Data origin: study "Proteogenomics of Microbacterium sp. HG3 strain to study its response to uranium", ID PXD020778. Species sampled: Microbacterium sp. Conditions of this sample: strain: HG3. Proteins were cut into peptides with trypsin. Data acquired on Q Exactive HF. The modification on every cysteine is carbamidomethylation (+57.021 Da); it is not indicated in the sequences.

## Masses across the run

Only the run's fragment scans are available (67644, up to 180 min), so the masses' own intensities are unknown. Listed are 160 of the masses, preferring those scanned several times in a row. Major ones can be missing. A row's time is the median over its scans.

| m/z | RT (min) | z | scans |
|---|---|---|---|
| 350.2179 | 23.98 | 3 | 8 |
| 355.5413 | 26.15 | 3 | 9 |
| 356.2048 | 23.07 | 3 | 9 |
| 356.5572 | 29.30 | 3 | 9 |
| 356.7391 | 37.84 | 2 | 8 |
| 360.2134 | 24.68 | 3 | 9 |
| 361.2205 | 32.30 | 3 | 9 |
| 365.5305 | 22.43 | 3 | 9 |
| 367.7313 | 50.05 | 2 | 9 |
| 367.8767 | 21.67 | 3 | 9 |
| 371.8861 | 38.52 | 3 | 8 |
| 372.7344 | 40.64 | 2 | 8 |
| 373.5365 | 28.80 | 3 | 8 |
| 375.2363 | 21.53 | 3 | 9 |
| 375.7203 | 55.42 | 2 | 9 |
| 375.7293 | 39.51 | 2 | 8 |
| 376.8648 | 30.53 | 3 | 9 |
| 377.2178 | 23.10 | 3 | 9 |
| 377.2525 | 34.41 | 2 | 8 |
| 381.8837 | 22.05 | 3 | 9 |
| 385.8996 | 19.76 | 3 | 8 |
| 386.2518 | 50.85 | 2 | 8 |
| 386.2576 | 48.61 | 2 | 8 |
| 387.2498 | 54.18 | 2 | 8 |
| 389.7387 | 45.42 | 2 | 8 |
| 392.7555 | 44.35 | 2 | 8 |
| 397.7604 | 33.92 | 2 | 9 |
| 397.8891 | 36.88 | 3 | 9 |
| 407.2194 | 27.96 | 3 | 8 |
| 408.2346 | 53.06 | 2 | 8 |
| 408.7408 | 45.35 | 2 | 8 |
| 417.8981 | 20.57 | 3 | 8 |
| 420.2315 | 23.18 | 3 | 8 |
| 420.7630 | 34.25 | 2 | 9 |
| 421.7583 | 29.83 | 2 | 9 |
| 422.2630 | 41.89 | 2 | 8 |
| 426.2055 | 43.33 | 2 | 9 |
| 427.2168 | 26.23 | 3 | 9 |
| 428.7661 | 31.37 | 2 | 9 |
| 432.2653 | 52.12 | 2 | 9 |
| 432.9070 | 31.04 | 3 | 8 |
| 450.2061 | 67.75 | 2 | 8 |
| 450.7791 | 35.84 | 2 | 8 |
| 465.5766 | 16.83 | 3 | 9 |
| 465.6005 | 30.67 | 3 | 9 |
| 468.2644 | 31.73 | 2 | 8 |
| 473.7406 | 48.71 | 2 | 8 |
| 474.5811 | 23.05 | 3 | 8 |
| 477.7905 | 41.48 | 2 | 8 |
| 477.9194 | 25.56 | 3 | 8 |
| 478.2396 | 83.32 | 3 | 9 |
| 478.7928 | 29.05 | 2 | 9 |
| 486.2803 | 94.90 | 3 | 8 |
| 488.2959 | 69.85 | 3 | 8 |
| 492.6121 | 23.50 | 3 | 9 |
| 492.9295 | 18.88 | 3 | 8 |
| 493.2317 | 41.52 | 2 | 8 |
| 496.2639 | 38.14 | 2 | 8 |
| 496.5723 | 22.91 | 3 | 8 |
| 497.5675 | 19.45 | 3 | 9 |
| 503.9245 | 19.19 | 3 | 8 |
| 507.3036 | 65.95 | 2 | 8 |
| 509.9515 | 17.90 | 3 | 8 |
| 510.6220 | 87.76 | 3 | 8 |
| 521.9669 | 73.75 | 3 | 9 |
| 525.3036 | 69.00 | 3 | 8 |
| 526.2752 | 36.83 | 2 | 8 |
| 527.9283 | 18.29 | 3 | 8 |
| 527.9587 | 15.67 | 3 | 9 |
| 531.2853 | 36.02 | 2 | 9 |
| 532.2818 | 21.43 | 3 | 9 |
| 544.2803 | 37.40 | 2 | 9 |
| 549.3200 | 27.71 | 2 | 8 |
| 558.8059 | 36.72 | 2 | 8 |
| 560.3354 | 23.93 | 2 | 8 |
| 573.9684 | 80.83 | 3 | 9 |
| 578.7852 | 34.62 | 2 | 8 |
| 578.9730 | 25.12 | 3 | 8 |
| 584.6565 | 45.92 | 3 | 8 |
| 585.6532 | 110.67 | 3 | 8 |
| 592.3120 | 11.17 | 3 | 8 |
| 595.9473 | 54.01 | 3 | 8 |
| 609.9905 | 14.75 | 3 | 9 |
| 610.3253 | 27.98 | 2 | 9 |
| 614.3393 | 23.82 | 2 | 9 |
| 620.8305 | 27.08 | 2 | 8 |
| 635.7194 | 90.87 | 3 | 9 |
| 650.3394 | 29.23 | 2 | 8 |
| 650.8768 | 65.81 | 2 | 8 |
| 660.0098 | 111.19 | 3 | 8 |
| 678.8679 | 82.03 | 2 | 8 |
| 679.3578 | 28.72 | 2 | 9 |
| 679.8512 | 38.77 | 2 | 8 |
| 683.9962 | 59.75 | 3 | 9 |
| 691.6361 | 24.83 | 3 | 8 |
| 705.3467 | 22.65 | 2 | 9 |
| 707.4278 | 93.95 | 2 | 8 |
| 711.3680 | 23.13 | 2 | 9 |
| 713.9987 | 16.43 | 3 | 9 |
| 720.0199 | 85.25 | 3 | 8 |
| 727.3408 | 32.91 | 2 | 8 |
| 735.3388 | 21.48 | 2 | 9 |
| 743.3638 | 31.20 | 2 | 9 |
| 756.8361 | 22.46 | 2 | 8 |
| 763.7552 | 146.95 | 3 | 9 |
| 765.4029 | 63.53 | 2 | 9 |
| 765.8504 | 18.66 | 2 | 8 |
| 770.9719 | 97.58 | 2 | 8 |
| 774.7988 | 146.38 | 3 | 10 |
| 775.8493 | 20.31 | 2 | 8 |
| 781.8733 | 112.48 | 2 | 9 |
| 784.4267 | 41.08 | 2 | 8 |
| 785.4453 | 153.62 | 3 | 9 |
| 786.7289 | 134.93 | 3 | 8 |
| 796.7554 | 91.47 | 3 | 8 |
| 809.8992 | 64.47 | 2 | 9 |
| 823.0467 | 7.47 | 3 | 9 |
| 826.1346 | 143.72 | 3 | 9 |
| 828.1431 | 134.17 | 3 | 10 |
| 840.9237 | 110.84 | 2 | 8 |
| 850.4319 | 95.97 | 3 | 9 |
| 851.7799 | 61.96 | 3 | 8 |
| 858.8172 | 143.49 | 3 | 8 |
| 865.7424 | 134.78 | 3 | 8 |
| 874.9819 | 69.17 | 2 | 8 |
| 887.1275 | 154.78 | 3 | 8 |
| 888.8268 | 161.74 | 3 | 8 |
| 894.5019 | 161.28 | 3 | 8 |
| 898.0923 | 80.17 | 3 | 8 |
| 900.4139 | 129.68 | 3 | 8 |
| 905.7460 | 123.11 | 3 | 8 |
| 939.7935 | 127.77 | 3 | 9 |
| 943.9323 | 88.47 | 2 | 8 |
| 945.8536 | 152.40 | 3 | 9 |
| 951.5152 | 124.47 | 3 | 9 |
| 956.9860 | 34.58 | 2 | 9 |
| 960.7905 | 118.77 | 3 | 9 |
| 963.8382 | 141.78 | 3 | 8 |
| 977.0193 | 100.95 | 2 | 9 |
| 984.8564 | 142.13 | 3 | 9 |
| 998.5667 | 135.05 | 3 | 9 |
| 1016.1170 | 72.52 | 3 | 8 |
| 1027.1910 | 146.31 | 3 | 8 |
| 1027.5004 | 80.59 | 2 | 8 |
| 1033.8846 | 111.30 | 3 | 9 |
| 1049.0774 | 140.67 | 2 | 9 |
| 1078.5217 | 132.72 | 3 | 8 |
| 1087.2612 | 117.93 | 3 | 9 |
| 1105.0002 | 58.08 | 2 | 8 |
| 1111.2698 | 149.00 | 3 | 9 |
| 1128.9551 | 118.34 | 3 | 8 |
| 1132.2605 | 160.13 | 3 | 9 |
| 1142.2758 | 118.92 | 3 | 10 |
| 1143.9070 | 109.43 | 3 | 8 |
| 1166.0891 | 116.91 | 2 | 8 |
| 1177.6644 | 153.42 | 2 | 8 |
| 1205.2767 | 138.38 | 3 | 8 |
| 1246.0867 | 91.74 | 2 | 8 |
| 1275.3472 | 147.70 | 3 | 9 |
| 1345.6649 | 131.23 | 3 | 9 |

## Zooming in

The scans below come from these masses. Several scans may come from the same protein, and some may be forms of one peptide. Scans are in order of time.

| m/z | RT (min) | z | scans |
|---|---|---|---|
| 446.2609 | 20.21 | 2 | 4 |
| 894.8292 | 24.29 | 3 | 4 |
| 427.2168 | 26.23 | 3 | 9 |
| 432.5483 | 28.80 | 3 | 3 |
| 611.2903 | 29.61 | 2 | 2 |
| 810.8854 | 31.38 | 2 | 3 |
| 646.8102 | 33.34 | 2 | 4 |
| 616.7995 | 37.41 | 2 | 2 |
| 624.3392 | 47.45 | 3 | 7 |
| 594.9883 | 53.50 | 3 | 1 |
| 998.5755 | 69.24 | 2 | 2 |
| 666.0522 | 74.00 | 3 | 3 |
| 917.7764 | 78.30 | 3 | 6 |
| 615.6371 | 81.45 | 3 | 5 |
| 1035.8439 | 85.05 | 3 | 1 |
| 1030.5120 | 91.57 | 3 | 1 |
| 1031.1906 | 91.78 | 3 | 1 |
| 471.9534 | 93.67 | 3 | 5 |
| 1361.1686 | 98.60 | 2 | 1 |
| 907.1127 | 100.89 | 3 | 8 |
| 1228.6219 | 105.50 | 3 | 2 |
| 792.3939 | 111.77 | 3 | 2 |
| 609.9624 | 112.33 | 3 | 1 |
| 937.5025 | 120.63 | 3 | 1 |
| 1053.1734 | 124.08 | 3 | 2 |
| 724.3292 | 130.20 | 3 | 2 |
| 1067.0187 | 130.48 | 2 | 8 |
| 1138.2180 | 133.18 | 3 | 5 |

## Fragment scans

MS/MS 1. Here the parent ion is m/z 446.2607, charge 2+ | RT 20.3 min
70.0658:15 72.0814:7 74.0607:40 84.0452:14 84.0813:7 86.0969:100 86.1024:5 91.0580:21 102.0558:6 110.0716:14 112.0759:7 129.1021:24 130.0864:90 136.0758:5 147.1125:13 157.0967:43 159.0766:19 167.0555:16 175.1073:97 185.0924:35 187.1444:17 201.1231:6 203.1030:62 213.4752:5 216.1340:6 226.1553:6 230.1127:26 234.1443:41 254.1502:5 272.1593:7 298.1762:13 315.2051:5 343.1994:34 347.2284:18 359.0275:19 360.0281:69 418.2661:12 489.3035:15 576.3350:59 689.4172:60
Marked peaks:
* 147.11 = y1
* 234.14 = y2
* 347.23 = y3
* 418.27 = y4
* 489.30 = y5
* 576.34 = y6
* 689.42 = y7
* 203.10 = b2
* 129.10 = y1-H2O
* 130.09 = y1-NH3
* 216.13 = y2-H2O
* 201.12 = y4-NH3++
* 185.09 = b2-H2O
* 298.18 = b3-H2O
* 74.06 = a1
* 175.11 = a2
* 159.08 = int SA
* 230.11 = int SAA
* 254.15 = int LSA-H2O
* 272.16 = int LSA
* 343.20 = int LSAA
* 84.08 = imm(K-NH3)
* 86.10 = imm(L/I)
Peptide call: TTLSAAISK [0.99]
Source protein: Elongation factor Tu (tuf, A0ACD4B3X4, Microbacterium maritypicum)

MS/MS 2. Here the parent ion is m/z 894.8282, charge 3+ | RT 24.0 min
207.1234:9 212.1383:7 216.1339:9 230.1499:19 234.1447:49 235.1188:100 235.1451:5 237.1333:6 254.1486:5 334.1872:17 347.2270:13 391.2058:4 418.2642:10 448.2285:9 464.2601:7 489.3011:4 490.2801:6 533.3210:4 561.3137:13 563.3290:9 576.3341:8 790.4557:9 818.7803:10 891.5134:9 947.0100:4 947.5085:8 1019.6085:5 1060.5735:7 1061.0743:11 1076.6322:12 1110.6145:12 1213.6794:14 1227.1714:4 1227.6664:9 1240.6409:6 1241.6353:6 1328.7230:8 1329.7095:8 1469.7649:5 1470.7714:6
Compared with scan 1, this peptide measures about 1790.96 Da heavier. Shared peaks include that scan's y2, y3, y4, y5 and y6.
Marked peaks:
* 234.14 = y2
* 347.23 = y3
* 418.26 = y4
* 489.30 = y5
* 576.33 = y6
* 891.51 = y9
* 1019.61 = y10
* 1076.63 = y11
* 1213.68 = y12
* 1328.72 = y13
* 1060.57 = y21++
* 1227.17 = y24++
* 230.15 = b2
* 464.26 = b4
* 563.33 = b5
* 790.46 = b7
* 947.01 = b18++
* 216.13 = y2-H2O
* 212.14 = b2-H2O
* 207.12 = int PH-CO
* 235.12 = int PH
* 237.13 = int HV
* 334.19 = int PHV
* 448.23 = int PHVN
* 561.31 = int PHVNI
* 947.51 = b18++ 13C
* 1061.07 = y21++ 13C
* 1227.67 = y24++ 13C
Peptide call: TKPHVNIGTIGHVDHGKTTLSAAISK [0.99]
Source protein: Elongation factor Tu (tuf, A0ACD4B3X4, Microbacterium maritypicum)

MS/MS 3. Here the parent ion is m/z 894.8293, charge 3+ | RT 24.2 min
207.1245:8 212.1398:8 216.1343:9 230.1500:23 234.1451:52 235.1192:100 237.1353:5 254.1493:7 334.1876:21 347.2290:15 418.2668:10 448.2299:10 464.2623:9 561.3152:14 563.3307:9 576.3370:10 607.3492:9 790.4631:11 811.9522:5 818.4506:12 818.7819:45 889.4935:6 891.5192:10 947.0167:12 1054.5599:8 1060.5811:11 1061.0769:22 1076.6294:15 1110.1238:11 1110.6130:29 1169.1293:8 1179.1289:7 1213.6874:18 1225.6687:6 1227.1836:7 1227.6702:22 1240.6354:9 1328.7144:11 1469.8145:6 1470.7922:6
Same precursor as scan 2 and at about the same time. Shared peaks include scan 2's y4, y6, y9, y11, y12, y13, y21++ and y24++.
Marked peaks:
* 234.15 = y2
* 347.23 = y3
* 418.27 = y4
* 576.34 = y6
* 891.52 = y9
* 1076.63 = y11
* 1213.69 = y12
* 607.35 = y12++
* 1328.71 = y13
* 1060.58 = y21++
* 1110.12 = y22++
* 1227.18 = y24++
* 818.45 = y24+++
* 230.15 = b2
* 464.26 = b4
* 563.33 = b5
* 790.46 = b7
* 1469.81 = b14
* 947.02 = b18++
* 216.13 = y2-H2O
* 212.14 = b2-H2O
* 207.12 = int PH-CO
* 235.12 = int PH
* 237.14 = int HV
* 334.19 = int PHV
* 448.23 = int PHVN
* 561.32 = int PHVNI
* 1061.08 = y21++ 13C
Peptide call: TKPHVNIGTIGHVDHGKTTLSAAISK [0.99]
Source protein: Elongation factor Tu (tuf, A0ACD4B3X4, Microbacterium maritypicum)

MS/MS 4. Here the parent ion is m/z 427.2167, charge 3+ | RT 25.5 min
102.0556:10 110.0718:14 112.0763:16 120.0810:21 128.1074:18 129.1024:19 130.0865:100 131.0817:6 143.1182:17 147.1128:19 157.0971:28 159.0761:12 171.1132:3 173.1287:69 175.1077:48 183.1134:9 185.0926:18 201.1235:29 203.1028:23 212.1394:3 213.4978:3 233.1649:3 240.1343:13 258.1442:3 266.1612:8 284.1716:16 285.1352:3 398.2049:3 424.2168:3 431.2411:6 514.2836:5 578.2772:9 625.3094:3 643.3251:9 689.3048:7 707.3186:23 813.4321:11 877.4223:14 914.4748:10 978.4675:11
Marked peaks:
* 147.11 = y1
* 284.17 = y2
* 431.24 = y3
* 578.28 = y4
* 707.32 = y5
* 877.42 = y7
* 978.47 = y8
* 203.10 = b2
* 129.10 = y1-H2O
* 130.09 = y1-NH3
* 266.16 = y2-H2O
* 689.30 = y5-H2O
* 914.47 = y8-CH4SO
* 185.09 = b2-H2O
* 175.11 = a2
* 131.08 = int TG-CO
* 143.12 = int GI-CO
* 159.08 = int TG
* 171.11 = int GI
* 173.13 = int TV-CO
* 183.11 = int TV-H2O
* 201.12 = int TV
* 240.13 = int VTG-H2O
* 258.14 = int VTG
* 285.14 = int FH
* 102.06 = imm(E)
* 110.07 = imm(H)
* 120.08 = imm(F)
Peptide call: TTVTGIEM(+15.99)FHK [0.99]
Source protein: Elongation factor Tu (tuf, A0ACD4B3X4, Microbacterium maritypicum)

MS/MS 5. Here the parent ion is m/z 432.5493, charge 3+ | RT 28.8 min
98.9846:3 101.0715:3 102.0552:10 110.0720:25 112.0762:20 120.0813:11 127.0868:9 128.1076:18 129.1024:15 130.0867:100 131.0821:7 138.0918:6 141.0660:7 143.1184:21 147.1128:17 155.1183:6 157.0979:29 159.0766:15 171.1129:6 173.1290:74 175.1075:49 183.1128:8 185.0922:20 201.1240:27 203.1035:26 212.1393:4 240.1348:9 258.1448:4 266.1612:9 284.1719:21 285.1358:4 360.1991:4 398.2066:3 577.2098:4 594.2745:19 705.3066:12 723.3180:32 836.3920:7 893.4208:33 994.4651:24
Compared with scan 4, the neutral mass is about 16.00 Da heavier. Shared peaks include scan 4's b2, y1 and y2. Shifted by that mass: scan 4's y4 to 594.27, y5 to 723.32, y7 to 893.42, y8 to 994.47.
Marked peaks:
* 147.11 = y1
* 284.17 = y2
* 594.27 = y4
* 723.32 = y5
* 836.39 = y6
* 893.42 = y7
* 994.47 = y8
* 203.10 = b2
* 129.10 = y1-H2O
* 130.09 = y1-NH3
* 266.16 = y2-H2O
* 705.31 = y5-H2O
* 185.09 = b2-H2O
* 175.11 = a2
* 131.08 = int TG-CO
* 141.07 = int TG-H2O
* 143.12 = int GI-CO
* 159.08 = int TG
* 171.11 = int GI
* 173.13 = int TV-CO
* 183.11 = int TV-H2O
* 201.12 = int TV
* 240.13 = int VTG-H2O
* 258.14 = int VTG
* 285.14 = int FH
* 577.21 = int EM(+31.99)FH
* 102.06 = imm(E)
* 110.07 = imm(H)
* 120.08 = imm(F)
Peptide call: TTVTGIEM(+31.99)FHK [0.85]
Source protein: Elongation factor Tu (tuf, A0ACD4B3X4, Microbacterium maritypicum)

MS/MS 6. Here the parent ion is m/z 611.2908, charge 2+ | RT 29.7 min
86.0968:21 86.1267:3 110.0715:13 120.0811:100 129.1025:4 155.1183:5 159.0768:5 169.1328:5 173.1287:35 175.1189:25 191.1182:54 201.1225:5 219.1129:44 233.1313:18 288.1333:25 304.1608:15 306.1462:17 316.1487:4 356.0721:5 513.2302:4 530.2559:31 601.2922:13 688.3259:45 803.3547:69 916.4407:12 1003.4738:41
Marked peaks:
* 175.12 = y1
* 304.16 = y2
* 530.26 = y4
* 601.29 = y5
* 688.33 = y6
* 803.35 = y7
* 916.44 = y8
* 1003.47 = y9
* 219.11 = b2
* 306.15 = b3
* 513.23 = y4-NH3
* 288.13 = b3-H2O
* 191.12 = a2
* 159.08 = int AS
* 173.13 = int SI-CO
* 201.12 = int SI
* 316.15 = int SID
* 86.10 = imm(L/I)
* 120.08 = imm(F)
Peptide call: FASIDSAPEER [0.99]
Source protein: Elongation factor Tu (tuf, A0ACD4B3X4, Microbacterium maritypicum)

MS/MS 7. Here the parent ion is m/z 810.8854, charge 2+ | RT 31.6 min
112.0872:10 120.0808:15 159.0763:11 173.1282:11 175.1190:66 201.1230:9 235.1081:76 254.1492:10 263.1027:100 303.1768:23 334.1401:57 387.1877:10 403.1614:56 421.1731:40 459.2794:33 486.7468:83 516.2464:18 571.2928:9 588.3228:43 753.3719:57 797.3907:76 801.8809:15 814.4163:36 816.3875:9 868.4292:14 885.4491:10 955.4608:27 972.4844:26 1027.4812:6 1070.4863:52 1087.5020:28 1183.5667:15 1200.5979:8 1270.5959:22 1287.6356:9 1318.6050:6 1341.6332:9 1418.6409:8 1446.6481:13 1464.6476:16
Marked peaks:
* 175.12 = y1
* 303.18 = y2
* 459.28 = y3
* 588.32 = y4
* 814.42 = y6
* 885.45 = y7
* 972.48 = y8
* 486.75 = y8++
* 1087.50 = y9
* 1200.60 = y10
* 1287.64 = y11
* 753.37 = y13++
* 263.10 = b2
* 334.14 = b3
* 421.17 = b4
* 1318.61 = b12
* 1446.65 = b13
* 571.29 = y4-NH3
* 797.39 = y6-NH3
* 868.43 = y7-NH3
* 955.46 = y8-NH3
* 1070.49 = y9-NH3
* 1183.57 = y10-NH3
* 1270.60 = y11-NH3
* 1341.63 = y12-NH3
* 403.16 = b4-H2O
* 516.25 = b5-H2O
* 235.11 = a2
* 801.88 = parent-H2O++
* 159.08 = int AS
* 173.13 = int SI-CO
* 201.12 = int SI
* 387.19 = int ASID
* 112.09 = imm(R-NH3)
* 120.08 = imm(F)
Peptide call: DFASIDSAPEERQR [0.99]
Source protein: Elongation factor Tu (tuf, A0ACD4B3X4, Microbacterium maritypicum)

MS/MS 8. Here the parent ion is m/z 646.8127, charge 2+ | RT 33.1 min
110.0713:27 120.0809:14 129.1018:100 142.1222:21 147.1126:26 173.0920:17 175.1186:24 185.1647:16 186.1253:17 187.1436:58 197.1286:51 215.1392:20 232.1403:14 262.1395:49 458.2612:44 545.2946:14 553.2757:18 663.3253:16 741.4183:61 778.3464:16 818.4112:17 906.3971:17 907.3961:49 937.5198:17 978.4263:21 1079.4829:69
Marked peaks: none
Peptide call: unassigned

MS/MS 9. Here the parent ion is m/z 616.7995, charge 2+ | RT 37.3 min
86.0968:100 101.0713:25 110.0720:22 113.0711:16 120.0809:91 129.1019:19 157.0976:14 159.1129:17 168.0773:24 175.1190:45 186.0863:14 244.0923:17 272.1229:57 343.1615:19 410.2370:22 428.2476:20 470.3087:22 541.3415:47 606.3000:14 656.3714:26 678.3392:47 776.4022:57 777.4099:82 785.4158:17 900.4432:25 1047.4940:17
Marked peaks:
* 175.12 = y1
* 470.31 = y4
* 541.34 = y5
* 656.37 = y6
* 785.42 = y7
* 900.44 = y8
* 186.09 = b2
* 168.08 = b2-H2O
* 101.07 = a1
* 120.08 = imm(F)
Peptide call: QGFDEDAPVVR [0.99]
Source protein: Elongation factor Tu (tuf, A0ACD4B3X4, Microbacterium maritypicum)

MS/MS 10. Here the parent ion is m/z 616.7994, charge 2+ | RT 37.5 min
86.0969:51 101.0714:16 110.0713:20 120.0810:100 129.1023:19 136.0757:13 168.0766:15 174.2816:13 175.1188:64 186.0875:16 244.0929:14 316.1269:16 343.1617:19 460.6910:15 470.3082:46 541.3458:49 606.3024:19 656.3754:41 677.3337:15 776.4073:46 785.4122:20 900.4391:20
The same precursor as scan 9 and at about the same time. Recurring here: scan 9's b2, y1, y4, y5, y6, y7 and y8.
Marked peaks:
* 175.12 = y1
* 470.31 = y4
* 541.35 = y5
* 656.38 = y6
* 785.41 = y7
* 900.44 = y8
* 186.09 = b2
* 168.08 = b2-H2O
* 316.13 = b3-NH3
* 101.07 = a1
* 120.08 = imm(F)
Peptide call: QGFDEDAPVVR [0.99]
Source protein: Elongation factor Tu (tuf, A0ACD4B3X4, Microbacterium maritypicum)

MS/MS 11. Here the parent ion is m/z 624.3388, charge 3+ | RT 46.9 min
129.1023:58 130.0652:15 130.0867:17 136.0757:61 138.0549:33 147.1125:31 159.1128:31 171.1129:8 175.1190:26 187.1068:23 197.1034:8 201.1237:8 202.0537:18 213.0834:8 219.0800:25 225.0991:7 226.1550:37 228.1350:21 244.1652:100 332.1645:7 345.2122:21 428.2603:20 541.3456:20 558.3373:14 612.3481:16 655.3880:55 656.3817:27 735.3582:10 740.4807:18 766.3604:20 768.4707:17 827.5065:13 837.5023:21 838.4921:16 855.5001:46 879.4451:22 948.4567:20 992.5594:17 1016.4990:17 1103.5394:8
Marked peaks:
* 147.11 = y1
* 244.17 = y2
* 345.21 = y3
* 766.36 = y6
* 879.45 = y7
* 1016.50 = y8
* 1103.54 = y9
* 428.26 = b4
* 541.35 = b5
* 655.39 = b6
* 768.47 = b7
* 855.50 = b8
* 992.56 = b9
* 129.10 = y1-H2O
* 130.09 = y1-NH3
* 226.16 = y2-H2O
* 197.10 = b2-NH3
* 740.48 = a7
* 827.51 = a8
* 171.11 = int GI
* 201.12 = int IS
* 225.10 = int SH
* 228.14 = int IN
* 136.08 = imm(Y)
Peptide call: RGITINISHIEYETPK [0.99]
Source protein: Elongation factor Tu (tuf, A0ACD4B3X4, Microbacterium maritypicum)

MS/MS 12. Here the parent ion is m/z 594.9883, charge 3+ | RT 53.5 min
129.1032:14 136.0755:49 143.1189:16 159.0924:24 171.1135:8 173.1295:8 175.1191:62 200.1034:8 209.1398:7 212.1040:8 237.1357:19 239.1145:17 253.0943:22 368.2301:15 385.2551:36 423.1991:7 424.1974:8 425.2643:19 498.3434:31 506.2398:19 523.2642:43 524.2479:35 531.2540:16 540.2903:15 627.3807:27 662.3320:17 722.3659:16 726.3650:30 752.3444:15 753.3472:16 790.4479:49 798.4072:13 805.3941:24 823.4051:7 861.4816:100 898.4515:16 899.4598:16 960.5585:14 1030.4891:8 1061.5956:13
Marked peaks:
* 175.12 = y1
* 385.26 = y3
* 498.34 = y4
* 627.38 = y5
* 790.45 = y6
* 861.48 = y7
* 960.56 = y8
* 1061.60 = y9
* 239.11 = b2
* 424.20 = b5
* 523.26 = b6
* 722.37 = b8
* 823.41 = b9
* 368.23 = y3-NH3
* 805.39 = b9-H2O
* 143.12 = int AV-CO
* 171.11 = int AV
* 200.10 = int AQ
* 136.08 = imm(Y)
Peptide call: THGGAVAQTVAYELPIR [0.99]
Source protein: DeoR/GlpR family DNA-binding transcription regulator (PWF71_00610, A0AAJ5VBH1, Microbacterium maritypicum)

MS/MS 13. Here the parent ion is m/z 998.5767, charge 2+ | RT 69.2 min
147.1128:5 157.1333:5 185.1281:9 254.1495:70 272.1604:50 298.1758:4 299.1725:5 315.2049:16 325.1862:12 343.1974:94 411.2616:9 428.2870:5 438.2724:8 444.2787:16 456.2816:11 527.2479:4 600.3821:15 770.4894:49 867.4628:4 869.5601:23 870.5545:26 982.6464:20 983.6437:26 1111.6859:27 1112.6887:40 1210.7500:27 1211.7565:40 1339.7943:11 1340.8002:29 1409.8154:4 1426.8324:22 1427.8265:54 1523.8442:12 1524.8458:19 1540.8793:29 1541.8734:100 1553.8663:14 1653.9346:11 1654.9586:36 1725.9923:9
Marked peaks:
* 147.11 = y1
* 444.28 = y4
* 600.38 = y5
* 770.49 = y7
* 869.56 = y8
* 982.65 = y9
* 1111.69 = y10
* 1210.75 = y11
* 1339.79 = y12
* 1426.83 = y13
* 1540.88 = y14
* 272.16 = b3
* 343.20 = b4
* 456.28 = b5
* 1523.84 = y14-NH3
* 254.15 = b3-H2O
* 325.19 = b4-H2O
* 438.27 = b5-H2O
* 867.46 = b9-H2O
* 315.20 = a4
* 428.29 = a5
* 157.13 = int LA-CO
* 185.13 = int LA
* 298.18 = int PTV
* 299.17 = int AIN
* 1524.85 = y14-NH3 13C
Peptide call: GTLAINSEVEIVGLRPTVK [0.99]
Source protein: Elongation factor Tu (tuf, A0ACD4B3X4, Microbacterium maritypicum)

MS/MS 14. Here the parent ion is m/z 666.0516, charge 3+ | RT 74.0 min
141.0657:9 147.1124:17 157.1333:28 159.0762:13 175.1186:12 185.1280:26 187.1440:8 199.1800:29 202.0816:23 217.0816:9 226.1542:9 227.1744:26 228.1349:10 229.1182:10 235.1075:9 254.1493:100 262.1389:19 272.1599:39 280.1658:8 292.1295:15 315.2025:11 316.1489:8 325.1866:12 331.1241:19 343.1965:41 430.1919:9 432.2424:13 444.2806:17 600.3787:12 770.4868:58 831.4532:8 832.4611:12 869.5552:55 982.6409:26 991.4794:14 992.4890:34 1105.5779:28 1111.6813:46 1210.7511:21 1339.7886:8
The same neutral mass as scan 13, at another charge, but 5 min later. Shared peaks include that scan's y4, y5, y7, y8, y9, y10, y11 and y12.
Marked peaks:
* 147.11 = y1
* 444.28 = y4
* 600.38 = y5
* 770.49 = y7
* 869.56 = y8
* 982.64 = y9
* 1111.68 = y10
* 1210.75 = y11
* 1339.79 = y12
* 159.08 = b2
* 272.16 = b3
* 343.20 = b4
* 141.07 = b2-H2O
* 254.15 = b3-H2O
* 325.19 = b4-H2O
* 315.20 = a4
* 157.13 = int LA-CO
* 185.13 = int LA
* 202.08 = int NS
* 217.08 = int SE
* 228.13 = int IN
* 229.12 = int EV
* 316.15 = int SEV
* 331.12 = int NSE
* 430.19 = int NSEV
Peptide call: GTLAINSEVEIVGLRPTVK [0.99]
Source protein: Elongation factor Tu (tuf, A0ACD4B3X4, Microbacterium maritypicum)

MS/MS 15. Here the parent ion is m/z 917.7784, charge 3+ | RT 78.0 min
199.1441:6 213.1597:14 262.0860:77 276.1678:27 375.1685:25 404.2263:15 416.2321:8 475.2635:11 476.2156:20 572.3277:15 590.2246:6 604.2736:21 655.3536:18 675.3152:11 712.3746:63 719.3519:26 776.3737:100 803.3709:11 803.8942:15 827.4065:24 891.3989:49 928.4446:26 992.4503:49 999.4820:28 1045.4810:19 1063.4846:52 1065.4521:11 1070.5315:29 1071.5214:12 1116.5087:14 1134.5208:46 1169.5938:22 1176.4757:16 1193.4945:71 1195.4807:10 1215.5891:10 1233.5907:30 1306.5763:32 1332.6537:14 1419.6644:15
Marked peaks:
* 276.17 = y2
* 404.23 = y3
* 475.26 = y4
* 719.35 = y6
* 776.37 = y7
* 891.40 = y8
* 992.45 = y9
* 1063.48 = y10
* 1134.52 = y11
* 1233.59 = y12
* 1332.65 = y13
* 1193.49 = b12
* 1306.58 = b13
* 1419.66 = b14
* 655.35 = y6-CH4SO
* 712.37 = y7-CH4SO
* 827.41 = y8-CH4SO
* 928.44 = y9-CH4SO
* 999.48 = y10-CH4SO
* 1045.48 = y10-H2O
* 1070.53 = y11-CH4SO
* 1116.51 = y11-H2O
* 1169.59 = y12-CH4SO
* 1215.59 = y12-H2O
* 1176.48 = b12-NH3
* 199.14 = int VV
* 213.16 = int LV
Peptide call: NM(+31.99)ITGAAQMDGAILVVAATDGPM(+15.99)AQTR [0.40]; NMITGAAQM(+31.99)DGAILVVAATDGPM(+15.99)AQTR [0.40]
Source protein: Elongation factor Tu (tuf, A0ACD4B3X4, Microbacterium maritypicum)

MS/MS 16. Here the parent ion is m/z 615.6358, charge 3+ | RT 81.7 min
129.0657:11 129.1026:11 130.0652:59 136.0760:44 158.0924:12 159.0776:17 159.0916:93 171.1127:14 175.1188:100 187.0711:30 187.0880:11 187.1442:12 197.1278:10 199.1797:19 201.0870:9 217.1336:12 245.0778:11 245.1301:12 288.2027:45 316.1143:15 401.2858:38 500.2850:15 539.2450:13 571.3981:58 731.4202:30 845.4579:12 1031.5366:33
Marked peaks:
* 175.12 = y1
* 288.20 = y2
* 401.29 = y3
* 571.40 = y5
* 731.42 = y6
* 845.46 = y7
* 1031.54 = y9
* 158.09 = y1-NH3
* 539.25 = b5-H2O
* 129.07 = int AG
* 159.08 = int GE-CO
* 171.11 = int GL
* 187.07 = int GE
* 201.09 = int EA
* 245.08 = int DE
* 316.11 = int DEA
* 159.09 = imm(W)
Peptide call: QLDEAWAGENCGLLLR [0.90]
Source protein: Elongation factor Tu (tuf, A0ACD4B3X4, Microbacterium maritypicum)

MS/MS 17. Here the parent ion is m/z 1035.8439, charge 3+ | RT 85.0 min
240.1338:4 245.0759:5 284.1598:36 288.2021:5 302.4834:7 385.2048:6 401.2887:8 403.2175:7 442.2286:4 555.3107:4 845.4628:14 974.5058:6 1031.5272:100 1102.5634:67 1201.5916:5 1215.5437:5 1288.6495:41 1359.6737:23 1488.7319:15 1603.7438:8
Against scan 16, this peptide measures about 1260.62 Da heavier. The peaks in common include scan 16's y2, y3, y7 and y9.
Marked peaks:
* 288.20 = y2
* 401.29 = y3
* 845.46 = y7
* 974.51 = y8
* 1031.53 = y9
* 1102.56 = y10
* 1288.65 = y11
* 1359.67 = y12
* 1488.73 = y13
* 1603.74 = y14
* 403.22 = b4
* 284.16 = b3-H2O
* 385.20 = b4-H2O
* 442.23 = b5-H2O
* 555.31 = b6-H2O
* 245.08 = int DE
Peptide call: TTVTGIEM(+15.99)FHKQLDEAWAGENCGLLLR [0.90]
Source protein: Elongation factor Tu (tuf, A0ACD4B3X4, Microbacterium maritypicum)

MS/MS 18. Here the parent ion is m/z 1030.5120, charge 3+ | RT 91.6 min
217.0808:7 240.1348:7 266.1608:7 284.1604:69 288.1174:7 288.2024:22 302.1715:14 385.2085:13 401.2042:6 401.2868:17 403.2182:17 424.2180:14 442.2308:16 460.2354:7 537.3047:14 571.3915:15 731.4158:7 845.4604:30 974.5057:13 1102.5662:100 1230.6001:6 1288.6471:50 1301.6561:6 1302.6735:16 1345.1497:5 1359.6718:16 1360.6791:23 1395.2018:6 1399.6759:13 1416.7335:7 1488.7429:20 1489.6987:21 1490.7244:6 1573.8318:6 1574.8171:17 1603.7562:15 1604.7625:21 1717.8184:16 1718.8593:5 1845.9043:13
Compared with scan 17, the neutral mass is about 16.00 Da lighter. Shared peaks include scan 17's y3, y7, y8, y10, y11, y12, y13 and y14.
Marked peaks:
* 288.20 = y2
* 401.29 = y3
* 571.39 = y5
* 731.42 = y6
* 845.46 = y7
* 974.51 = y8
* 1102.57 = y10
* 1288.65 = y11
* 1359.67 = y12
* 1488.74 = y13
* 1603.76 = y14
* 302.17 = b3
* 403.22 = b4
* 460.24 = b5
* 284.16 = b3-H2O
* 385.21 = b4-H2O
* 442.23 = b5-H2O
* 266.16 = int HK
* 401.20 = int TGIE
* 1360.68 = y12 13C
* 1604.76 = y14 13C
Peptide call: TTVTGIEMFHKQLDEAWAGENCGLLLR [0.99]
Source protein: Elongation factor Tu (tuf, A0ACD4B3X4, Microbacterium maritypicum)

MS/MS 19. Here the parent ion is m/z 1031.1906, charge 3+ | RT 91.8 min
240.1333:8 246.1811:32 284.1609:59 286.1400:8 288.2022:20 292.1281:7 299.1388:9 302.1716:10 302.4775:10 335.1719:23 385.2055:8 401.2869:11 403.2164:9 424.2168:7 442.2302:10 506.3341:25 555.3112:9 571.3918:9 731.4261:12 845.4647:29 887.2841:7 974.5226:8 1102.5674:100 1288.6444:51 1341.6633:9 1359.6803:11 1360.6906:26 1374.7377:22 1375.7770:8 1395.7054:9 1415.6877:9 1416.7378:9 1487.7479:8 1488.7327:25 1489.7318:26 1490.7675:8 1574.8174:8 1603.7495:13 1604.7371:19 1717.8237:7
Marked peaks:
* 288.20 = y2
* 401.29 = y3
* 571.39 = y5
* 731.43 = y6
* 845.46 = y7
* 1102.57 = y10
* 1288.64 = y11
* 1359.68 = y12
* 1488.73 = y13
* 1603.75 = y14
* 302.17 = b3
* 403.22 = b4
* 1341.66 = y12-H2O
* 284.16 = b3-H2O
* 385.21 = b4-H2O
* 442.23 = b5-H2O
* 555.31 = b6-H2O
* 1360.69 = y12 13C
* 1489.73 = y13 13C
Peptide call: TTVTGIEMFHKQLDEAWAGENCGLLLR at M+2 [0.85]; TTVTGIEMFHKQ(+0.98)LDEAWAGENCGLLLR at M+1 [0.05]
Source protein: Elongation factor Tu (tuf, A0ACD4B3X4, Microbacterium maritypicum)

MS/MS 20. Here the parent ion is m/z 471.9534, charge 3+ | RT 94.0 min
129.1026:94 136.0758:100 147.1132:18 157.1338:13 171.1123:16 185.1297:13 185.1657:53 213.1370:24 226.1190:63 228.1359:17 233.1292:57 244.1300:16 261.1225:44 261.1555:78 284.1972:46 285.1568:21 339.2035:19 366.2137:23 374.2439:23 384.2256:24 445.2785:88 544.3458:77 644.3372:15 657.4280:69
Marked peaks:
* 147.11 = y1
* 261.16 = y2
* 374.24 = y3
* 445.28 = y4
* 544.35 = y5
* 657.43 = y6
* 228.14 = b2
* 285.16 = b3
* 384.23 = b4
* 644.34 = b6
* 129.10 = y1-H2O
* 244.13 = y2-NH3
* 366.21 = b4-H2O
* 157.13 = int AL-CO
* 171.11 = int VA
* 185.13 = int AL
* 233.13 = int PY-CO
* 261.12 = int PY
* 284.20 = int LVA
* 136.08 = imm(Y)
Peptide call: QVGVPYLLVALNK [0.99]
Source protein: Elongation factor Tu (tuf, A0ACD4B3X4, Microbacterium maritypicum)

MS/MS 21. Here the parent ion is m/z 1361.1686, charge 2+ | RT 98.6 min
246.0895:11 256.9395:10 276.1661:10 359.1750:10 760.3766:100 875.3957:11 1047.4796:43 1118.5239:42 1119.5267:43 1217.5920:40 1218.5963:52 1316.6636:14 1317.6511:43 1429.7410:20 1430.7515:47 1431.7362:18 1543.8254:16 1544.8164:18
Marked peaks:
* 276.17 = y2
* 760.38 = y7
* 875.40 = y8
* 1047.48 = y10
* 1118.52 = y11
* 1217.59 = y12
* 1316.66 = y13
* 1429.74 = y14
* 246.09 = b2
* 359.18 = b3
* 1119.53 = y11 13C
* 1218.60 = y12 13C
* 1430.75 = y14 13C
Peptide call: NMITGAAQM(+15.99)DGAILVVAATDGPMAQTR at M+2 [0.85]
Source protein: Elongation factor Tu (tuf, A0ACD4B3X4, Microbacterium maritypicum)

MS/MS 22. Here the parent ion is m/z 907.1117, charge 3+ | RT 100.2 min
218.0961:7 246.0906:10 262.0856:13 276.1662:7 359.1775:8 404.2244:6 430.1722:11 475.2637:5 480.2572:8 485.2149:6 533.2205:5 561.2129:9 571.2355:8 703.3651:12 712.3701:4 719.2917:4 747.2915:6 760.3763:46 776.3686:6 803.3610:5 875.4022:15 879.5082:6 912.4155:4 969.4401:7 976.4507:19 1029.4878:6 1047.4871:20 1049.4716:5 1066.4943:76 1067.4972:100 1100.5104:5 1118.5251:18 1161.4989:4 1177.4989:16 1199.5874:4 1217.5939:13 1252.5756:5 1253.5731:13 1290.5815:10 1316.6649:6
Marked peaks:
* 276.17 = y2
* 404.22 = y3
* 475.26 = y4
* 760.38 = y7
* 875.40 = y8
* 976.45 = y9
* 1047.49 = y10
* 1118.53 = y11
* 1217.59 = y12
* 1316.66 = y13
* 262.09 = b2
* 1177.50 = b12
* 1290.58 = b13
* 1100.51 = y11-H2O
* 1199.59 = y12-H2O
Peptide call: NM(+15.99)ITGAAQMDGAILVVAATDGPMAQTR [0.50]; NMITGAAQM(+15.99)DGAILVVAATDGPMAQTR [0.45]
Source protein: Elongation factor Tu (tuf, A0ACD4B3X4, Microbacterium maritypicum)

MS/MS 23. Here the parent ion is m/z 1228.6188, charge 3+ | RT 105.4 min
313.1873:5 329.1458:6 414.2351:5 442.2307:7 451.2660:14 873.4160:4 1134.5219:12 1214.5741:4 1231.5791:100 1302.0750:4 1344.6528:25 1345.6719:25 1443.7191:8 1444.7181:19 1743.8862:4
Marked peaks:
* 451.27 = y3
* 873.42 = y7
* 1134.52 = y10
* 1231.58 = y11
* 1344.65 = y12
* 1443.72 = y13
* 313.19 = b4
* 442.23 = b5
* 414.24 = a5
* 329.15 = int AGAE
* 1444.72 = y13 13C
Peptide call: IAGAEPVALWHGSHDLEGVDALVLPGGFSYGDYLR at M+2 [0.60]
Source protein: Phosphoribosylformylglycinamidine synthase subunit PurQ (purQ, A0A4Y4B8N4, Microbacterium maritypicum), if the peptide is right

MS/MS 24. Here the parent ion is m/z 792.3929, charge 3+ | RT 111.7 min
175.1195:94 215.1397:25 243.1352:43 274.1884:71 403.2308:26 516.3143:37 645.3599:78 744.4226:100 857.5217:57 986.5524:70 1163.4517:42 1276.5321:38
Marked peaks:
* 175.12 = y1
* 274.19 = y2
* 403.23 = y3
* 516.31 = y4
* 645.36 = y5
* 744.42 = y6
* 857.52 = y7
* 986.55 = y8
* 1163.45 = b10
* 1276.53 = b11
* 215.14 = int EI-CO
* 243.14 = int EI
Peptide call: NKSDMVDDEEILELVELEVR [0.99]
Source protein: Elongation factor Tu (tuf, A0ACD4B3X4, Microbacterium maritypicum)

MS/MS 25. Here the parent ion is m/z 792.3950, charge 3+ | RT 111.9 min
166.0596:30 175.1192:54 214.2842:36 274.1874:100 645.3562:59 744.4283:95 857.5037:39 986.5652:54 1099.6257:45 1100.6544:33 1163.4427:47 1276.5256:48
Same precursor as scan 24 and at about the same time. The peaks in common include that scan's b10, b11, y1, y2, y5, y6, y7 and y8.
Marked peaks:
* 175.12 = y1
* 274.19 = y2
* 645.36 = y5
* 744.43 = y6
* 857.50 = y7
* 986.57 = y8
* 1099.63 = y9
* 1163.44 = b10
* 1276.53 = b11
Peptide call: NKSDMVDDEEILELVELEVR [0.90]
Source protein: Elongation factor Tu (tuf, A0ACD4B3X4, Microbacterium maritypicum)

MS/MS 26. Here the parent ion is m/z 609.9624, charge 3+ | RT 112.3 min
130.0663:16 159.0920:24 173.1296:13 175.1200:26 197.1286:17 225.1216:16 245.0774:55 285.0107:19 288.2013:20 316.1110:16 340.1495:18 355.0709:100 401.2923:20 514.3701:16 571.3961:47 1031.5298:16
Compared with scan 16, the neutral mass is about 17.02 Da lighter. The peaks in common include scan 16's y1, y2, y3, y5 and y9.
Marked peaks:
* 175.12 = y1
* 288.20 = y2
* 401.29 = y3
* 514.37 = y4
* 571.40 = y5
* 1031.53 = y9
* 225.12 = b2
* 340.15 = b3
* 197.13 = a2
* 245.08 = int DE
* 316.11 = int DEA
* 159.09 = imm(W)
Peptide call: (-17.03)-QLDEAWAGENCGLLLR [0.99]
Source protein: Elongation factor Tu (tuf, A0ACD4B3X4, Microbacterium maritypicum)

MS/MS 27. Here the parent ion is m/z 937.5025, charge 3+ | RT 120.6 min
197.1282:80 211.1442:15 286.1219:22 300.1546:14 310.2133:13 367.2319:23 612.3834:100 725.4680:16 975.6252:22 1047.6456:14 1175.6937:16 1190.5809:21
Marked peaks:
* 612.38 = y6
* 725.47 = y7
* 1175.69 = y11
* 286.12 = b3
* 197.13 = int PV
* 211.14 = int LP
* 300.15 = int VEA
* 310.21 = int PVL
* 367.23 = int PVLG
Peptide call: GMPVLGICNGFQM(+15.99)LVEAHLLPGGLIR at M+2 [0.45]; GM(+15.99)PVLGICNGFQMLVEAHLLPGGLIR at M+2 [0.05]; GMPVLGICN(+0.98)GFQM(+15.99)LVEAHLLPGGLIR at M+1 [0.05]
Source protein: Phosphoribosylformylglycinamidine synthase subunit PurQ (purQ, A0A4Y4B8N4, Microbacterium maritypicum), if the peptide is right

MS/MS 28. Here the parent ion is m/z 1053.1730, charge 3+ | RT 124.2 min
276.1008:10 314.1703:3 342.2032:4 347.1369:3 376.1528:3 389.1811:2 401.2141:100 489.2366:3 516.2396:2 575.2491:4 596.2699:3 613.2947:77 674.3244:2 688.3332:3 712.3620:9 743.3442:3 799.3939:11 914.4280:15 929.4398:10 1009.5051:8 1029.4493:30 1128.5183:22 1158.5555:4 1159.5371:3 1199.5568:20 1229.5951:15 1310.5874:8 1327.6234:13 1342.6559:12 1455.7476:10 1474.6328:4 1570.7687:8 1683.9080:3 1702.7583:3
Marked peaks:
* 401.21 = y3
* 516.24 = y4
* 613.29 = y5
* 712.36 = y6
* 799.39 = y7
* 914.43 = y8
* 1029.45 = y9
* 1128.52 = y10
* 1199.56 = y11
* 1327.62 = y12
* 1474.63 = y13
* 1702.76 = y15
* 314.17 = b3
* 743.34 = b7
* 929.44 = b8
* 1158.56 = b10
* 1229.60 = b11
* 1342.66 = b12
* 1455.75 = b13
* 1570.77 = b14
* 596.27 = y5-NH3
* 1310.59 = y12-NH3
* 276.10 = int M(+15.99)Q
* 342.20 = int ILD
* 347.14 = int M(+15.99)QA
* 376.15 = int DLM(+15.99)
* 489.24 = int LDLM(+15.99)
Peptide call: ALEGDEKWTQAILDLM(+15.99)QAVDDSVPDPER [0.99]
Source protein: Elongation factor Tu (tuf, A0ACD4B3X4, Microbacterium maritypicum)

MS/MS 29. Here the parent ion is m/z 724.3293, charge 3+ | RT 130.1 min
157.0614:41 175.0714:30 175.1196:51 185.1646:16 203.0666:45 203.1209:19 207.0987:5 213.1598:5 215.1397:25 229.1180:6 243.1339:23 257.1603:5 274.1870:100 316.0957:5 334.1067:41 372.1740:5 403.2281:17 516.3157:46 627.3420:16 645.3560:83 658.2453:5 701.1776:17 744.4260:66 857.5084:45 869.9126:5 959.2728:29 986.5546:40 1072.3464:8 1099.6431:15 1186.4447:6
Compared with scan 24, the neutral mass is about 204.19 Da lighter. The peaks in common include scan 24's y1, y2, y3, y4, y5, y6, y7 and y8. Moved by the same mass: that scan's b10 to 959.27 (b8 here), b11 to 1072.35 (b9 here).
Marked peaks:
* 175.12 = y1
* 274.19 = y2
* 403.23 = y3
* 516.32 = y4
* 645.36 = y5
* 744.43 = y6
* 857.51 = y7
* 986.55 = y8
* 1099.64 = y9
* 869.91 = y14++
* 203.07 = b2
* 334.11 = b3
* 701.18 = b6
* 959.27 = b8
* 1072.35 = b9
* 257.16 = y2-NH3
* 627.34 = y5-H2O
* 316.10 = b3-H2O
* 175.07 = a2
* 185.16 = int LV-CO
* 213.16 = int LV
* 215.14 = int EI-CO
* 229.12 = int VE
* 243.13 = int EI
* 372.17 = int EEI
Peptide call: SDMVDDEEILELVELEVR with a calcium ion in place of two protons (+37.947 Da); the site is not settled [0.90]
Source protein: Elongation factor Tu (tuf, A0ACD4B3X4, Microbacterium maritypicum)

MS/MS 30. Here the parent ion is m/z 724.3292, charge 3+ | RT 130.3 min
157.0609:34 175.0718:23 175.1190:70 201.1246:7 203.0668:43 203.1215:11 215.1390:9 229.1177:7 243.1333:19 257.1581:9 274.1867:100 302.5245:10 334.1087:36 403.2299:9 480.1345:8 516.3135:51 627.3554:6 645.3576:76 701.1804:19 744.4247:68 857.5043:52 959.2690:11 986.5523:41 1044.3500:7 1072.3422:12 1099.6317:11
The same precursor as scan 29 and at about the same time. Recurring here: that scan's y2, y3, y4, y5, y6, y7, y8 and y9.
Marked peaks:
* 175.12 = y1
* 274.19 = y2
* 403.23 = y3
* 516.31 = y4
* 645.36 = y5
* 744.42 = y6
* 857.50 = y7
* 986.55 = y8
* 1099.63 = y9
* 203.07 = b2
* 334.11 = b3
* 701.18 = b6
* 959.27 = b8
* 1072.34 = b9
* 257.16 = y2-NH3
* 627.36 = y5-H2O
* 175.07 = a2
* 1044.35 = a9
* 201.12 = int VE-CO
* 215.14 = int EI-CO
* 229.12 = int VE
* 243.13 = int EI
Peptide call: SDMVDDEEILELVELEVR with a calcium ion in place of two protons (+37.947 Da) (unlocalised) [0.90]
Source protein: Elongation factor Tu (tuf, A0ACD4B3X4, Microbacterium maritypicum)

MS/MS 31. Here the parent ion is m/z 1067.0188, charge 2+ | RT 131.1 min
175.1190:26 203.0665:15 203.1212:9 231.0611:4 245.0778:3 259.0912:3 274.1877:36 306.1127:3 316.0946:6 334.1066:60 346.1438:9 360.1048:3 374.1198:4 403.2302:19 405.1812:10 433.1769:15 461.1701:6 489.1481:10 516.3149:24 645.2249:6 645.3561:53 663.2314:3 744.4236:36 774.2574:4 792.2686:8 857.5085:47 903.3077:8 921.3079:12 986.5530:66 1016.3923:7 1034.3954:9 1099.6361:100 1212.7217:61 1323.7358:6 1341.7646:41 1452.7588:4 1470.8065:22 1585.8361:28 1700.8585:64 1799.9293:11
Compared with scan 30, the neutral mass is about 37.94 Da lighter. Recurring here: that scan's y2, y3, y4, y5, y6, y7, y8 and y9. Moved by the same mass: scan 30's b6 to 663.23, b8 to 921.31, b9 to 1034.40.
Marked peaks:
* 175.12 = y1
* 274.19 = y2
* 403.23 = y3
* 516.31 = y4
* 645.36 = y5
* 744.42 = y6
* 857.51 = y7
* 986.55 = y8
* 1099.64 = y9
* 1212.72 = y10
* 1341.76 = y11
* 1470.81 = y12
* 1585.84 = y13
* 1700.86 = y14
* 1799.93 = y15
* 203.07 = b2
* 334.11 = b3
* 433.18 = b4
* 663.23 = b6
* 792.27 = b7
* 921.31 = b8
* 1034.40 = b9
* 316.09 = b3-H2O
* 645.22 = b6-H2O
* 774.26 = b7-H2O
* 903.31 = b8-H2O
* 1016.39 = b9-H2O
* 306.11 = a3
* 405.18 = a4
* 231.06 = int DD
* 245.08 = int DE
* 259.09 = int EE
* 346.14 = int DMV
* 360.10 = int DDE
* 374.12 = int DEE
* 461.17 = int DMVD
* 489.15 = int DDEE
Peptide call: SDMVDDEEILELVELEVR [0.99]
Source protein: Elongation factor Tu (tuf, A0ACD4B3X4, Microbacterium maritypicum)

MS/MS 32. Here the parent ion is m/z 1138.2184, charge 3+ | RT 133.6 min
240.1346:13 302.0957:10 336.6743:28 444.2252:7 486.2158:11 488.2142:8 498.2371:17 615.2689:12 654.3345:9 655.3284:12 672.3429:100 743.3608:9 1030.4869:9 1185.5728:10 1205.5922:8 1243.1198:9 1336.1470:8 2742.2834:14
Marked peaks:
* 672.34 = y5
* 336.67 = y5++
* 1185.57 = y10
* 486.22 = b5
* 615.27 = b6
* 743.36 = b7
* 1030.49 = b9
* 654.33 = y5-H2O
* 655.33 = y5-NH3
* 444.23 = int EKW
Peptide call: ALEGDEKWTQAILDLMQAVDDSVPDPERDR [0.60]
Source protein: Elongation factor Tu (tuf, A0ACD4B3X4, Microbacterium maritypicum), if the peptide is right

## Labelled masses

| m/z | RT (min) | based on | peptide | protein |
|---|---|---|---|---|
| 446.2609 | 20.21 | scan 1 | TTLSAAISK | tuf |
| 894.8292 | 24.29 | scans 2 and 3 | TKPHVNIGTIGHVDHGKTTLSAAISK | tuf |
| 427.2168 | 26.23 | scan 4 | TTVTGIEM(+15.99)FHK | tuf |
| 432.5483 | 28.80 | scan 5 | TTVTGIEM(+31.99)FHK | tuf |
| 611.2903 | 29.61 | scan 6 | FASIDSAPEER | tuf |
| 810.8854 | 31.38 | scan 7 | DFASIDSAPEERQR | tuf |
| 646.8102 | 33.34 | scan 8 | unknown | - |
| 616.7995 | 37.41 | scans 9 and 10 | QGFDEDAPVVR | tuf |
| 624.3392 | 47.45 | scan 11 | RGITINISHIEYETPK | tuf |
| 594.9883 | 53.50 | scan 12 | THGGAVAQTVAYELPIR | DeoR/GlpR family DNA-binding transcription regulator (A0AAJ5VBH1) |
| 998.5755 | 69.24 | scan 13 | GTLAINSEVEIVGLRPTVK | tuf |
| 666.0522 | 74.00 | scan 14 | GTLAINSEVEIVGLRPTVK | tuf |
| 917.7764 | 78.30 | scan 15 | NM(+31.99)ITGAAQMDGAILVVAATDGPM(+15.99)AQTR (site uncertain) | tuf |
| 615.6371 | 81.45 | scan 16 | QLDEAWAGENCGLLLR | tuf |
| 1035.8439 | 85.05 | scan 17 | TTVTGIEM(+15.99)FHKQLDEAWAGENCGLLLR | tuf |
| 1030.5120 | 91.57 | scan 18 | TTVTGIEMFHKQLDEAWAGENCGLLLR | tuf |
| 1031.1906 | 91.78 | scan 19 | TTVTGIEMFHKQLDEAWAGENCGLLLR at M+2 | tuf |
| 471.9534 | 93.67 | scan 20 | QVGVPYLLVALNK | tuf |
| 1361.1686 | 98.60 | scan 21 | NMITGAAQM(+15.99)DGAILVVAATDGPMAQTR at M+2 | tuf |
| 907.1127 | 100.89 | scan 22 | NM(+15.99)ITGAAQMDGAILVVAATDGPMAQTR (site uncertain) | tuf |
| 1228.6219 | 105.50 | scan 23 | IAGAEPVALWHGSHDLEGVDALVLPGGFSYGDYLR at M+2 (uncertain) | purQ, if the peptide is right |
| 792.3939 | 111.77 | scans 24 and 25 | NKSDMVDDEEILELVELEVR | tuf |
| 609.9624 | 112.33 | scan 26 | (-17.03)-QLDEAWAGENCGLLLR | tuf |
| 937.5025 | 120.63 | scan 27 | GMPVLGICNGFQM(+15.99)LVEAHLLPGGLIR at M+2 (only a guess) | purQ, if the peptide is right |
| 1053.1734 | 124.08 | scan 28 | ALEGDEKWTQAILDLM(+15.99)QAVDDSVPDPER | tuf |
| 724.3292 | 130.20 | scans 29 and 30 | SDMVDDEEILELVELEVR + a calcium ion in place of two protons (+37.947 Da) (site open) | tuf |
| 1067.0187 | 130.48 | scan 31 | SDMVDDEEILELVELEVR | tuf |
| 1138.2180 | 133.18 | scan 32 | ALEGDEKWTQAILDLMQAVDDSVPDPERDR (uncertain) | tuf, if the peptide is right |

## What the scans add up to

- Scans 1, 2, 3, 4, 5, 6, 7, 9, 10, 11, 13, 14, 15, 16, 17, 18, 19, 20, 21, 22, 24, 25, 26, 28, 29, 30 and 31: 15 peptides of Elongation factor Tu (tuf, A0ACD4B3X4, Microbacterium maritypicum). These scans cover residues 9-34, 49-77, 94-120, 128-158, 164-174, 180-207 and 237-282 of its 396 residues. Scan 32 may belong here too.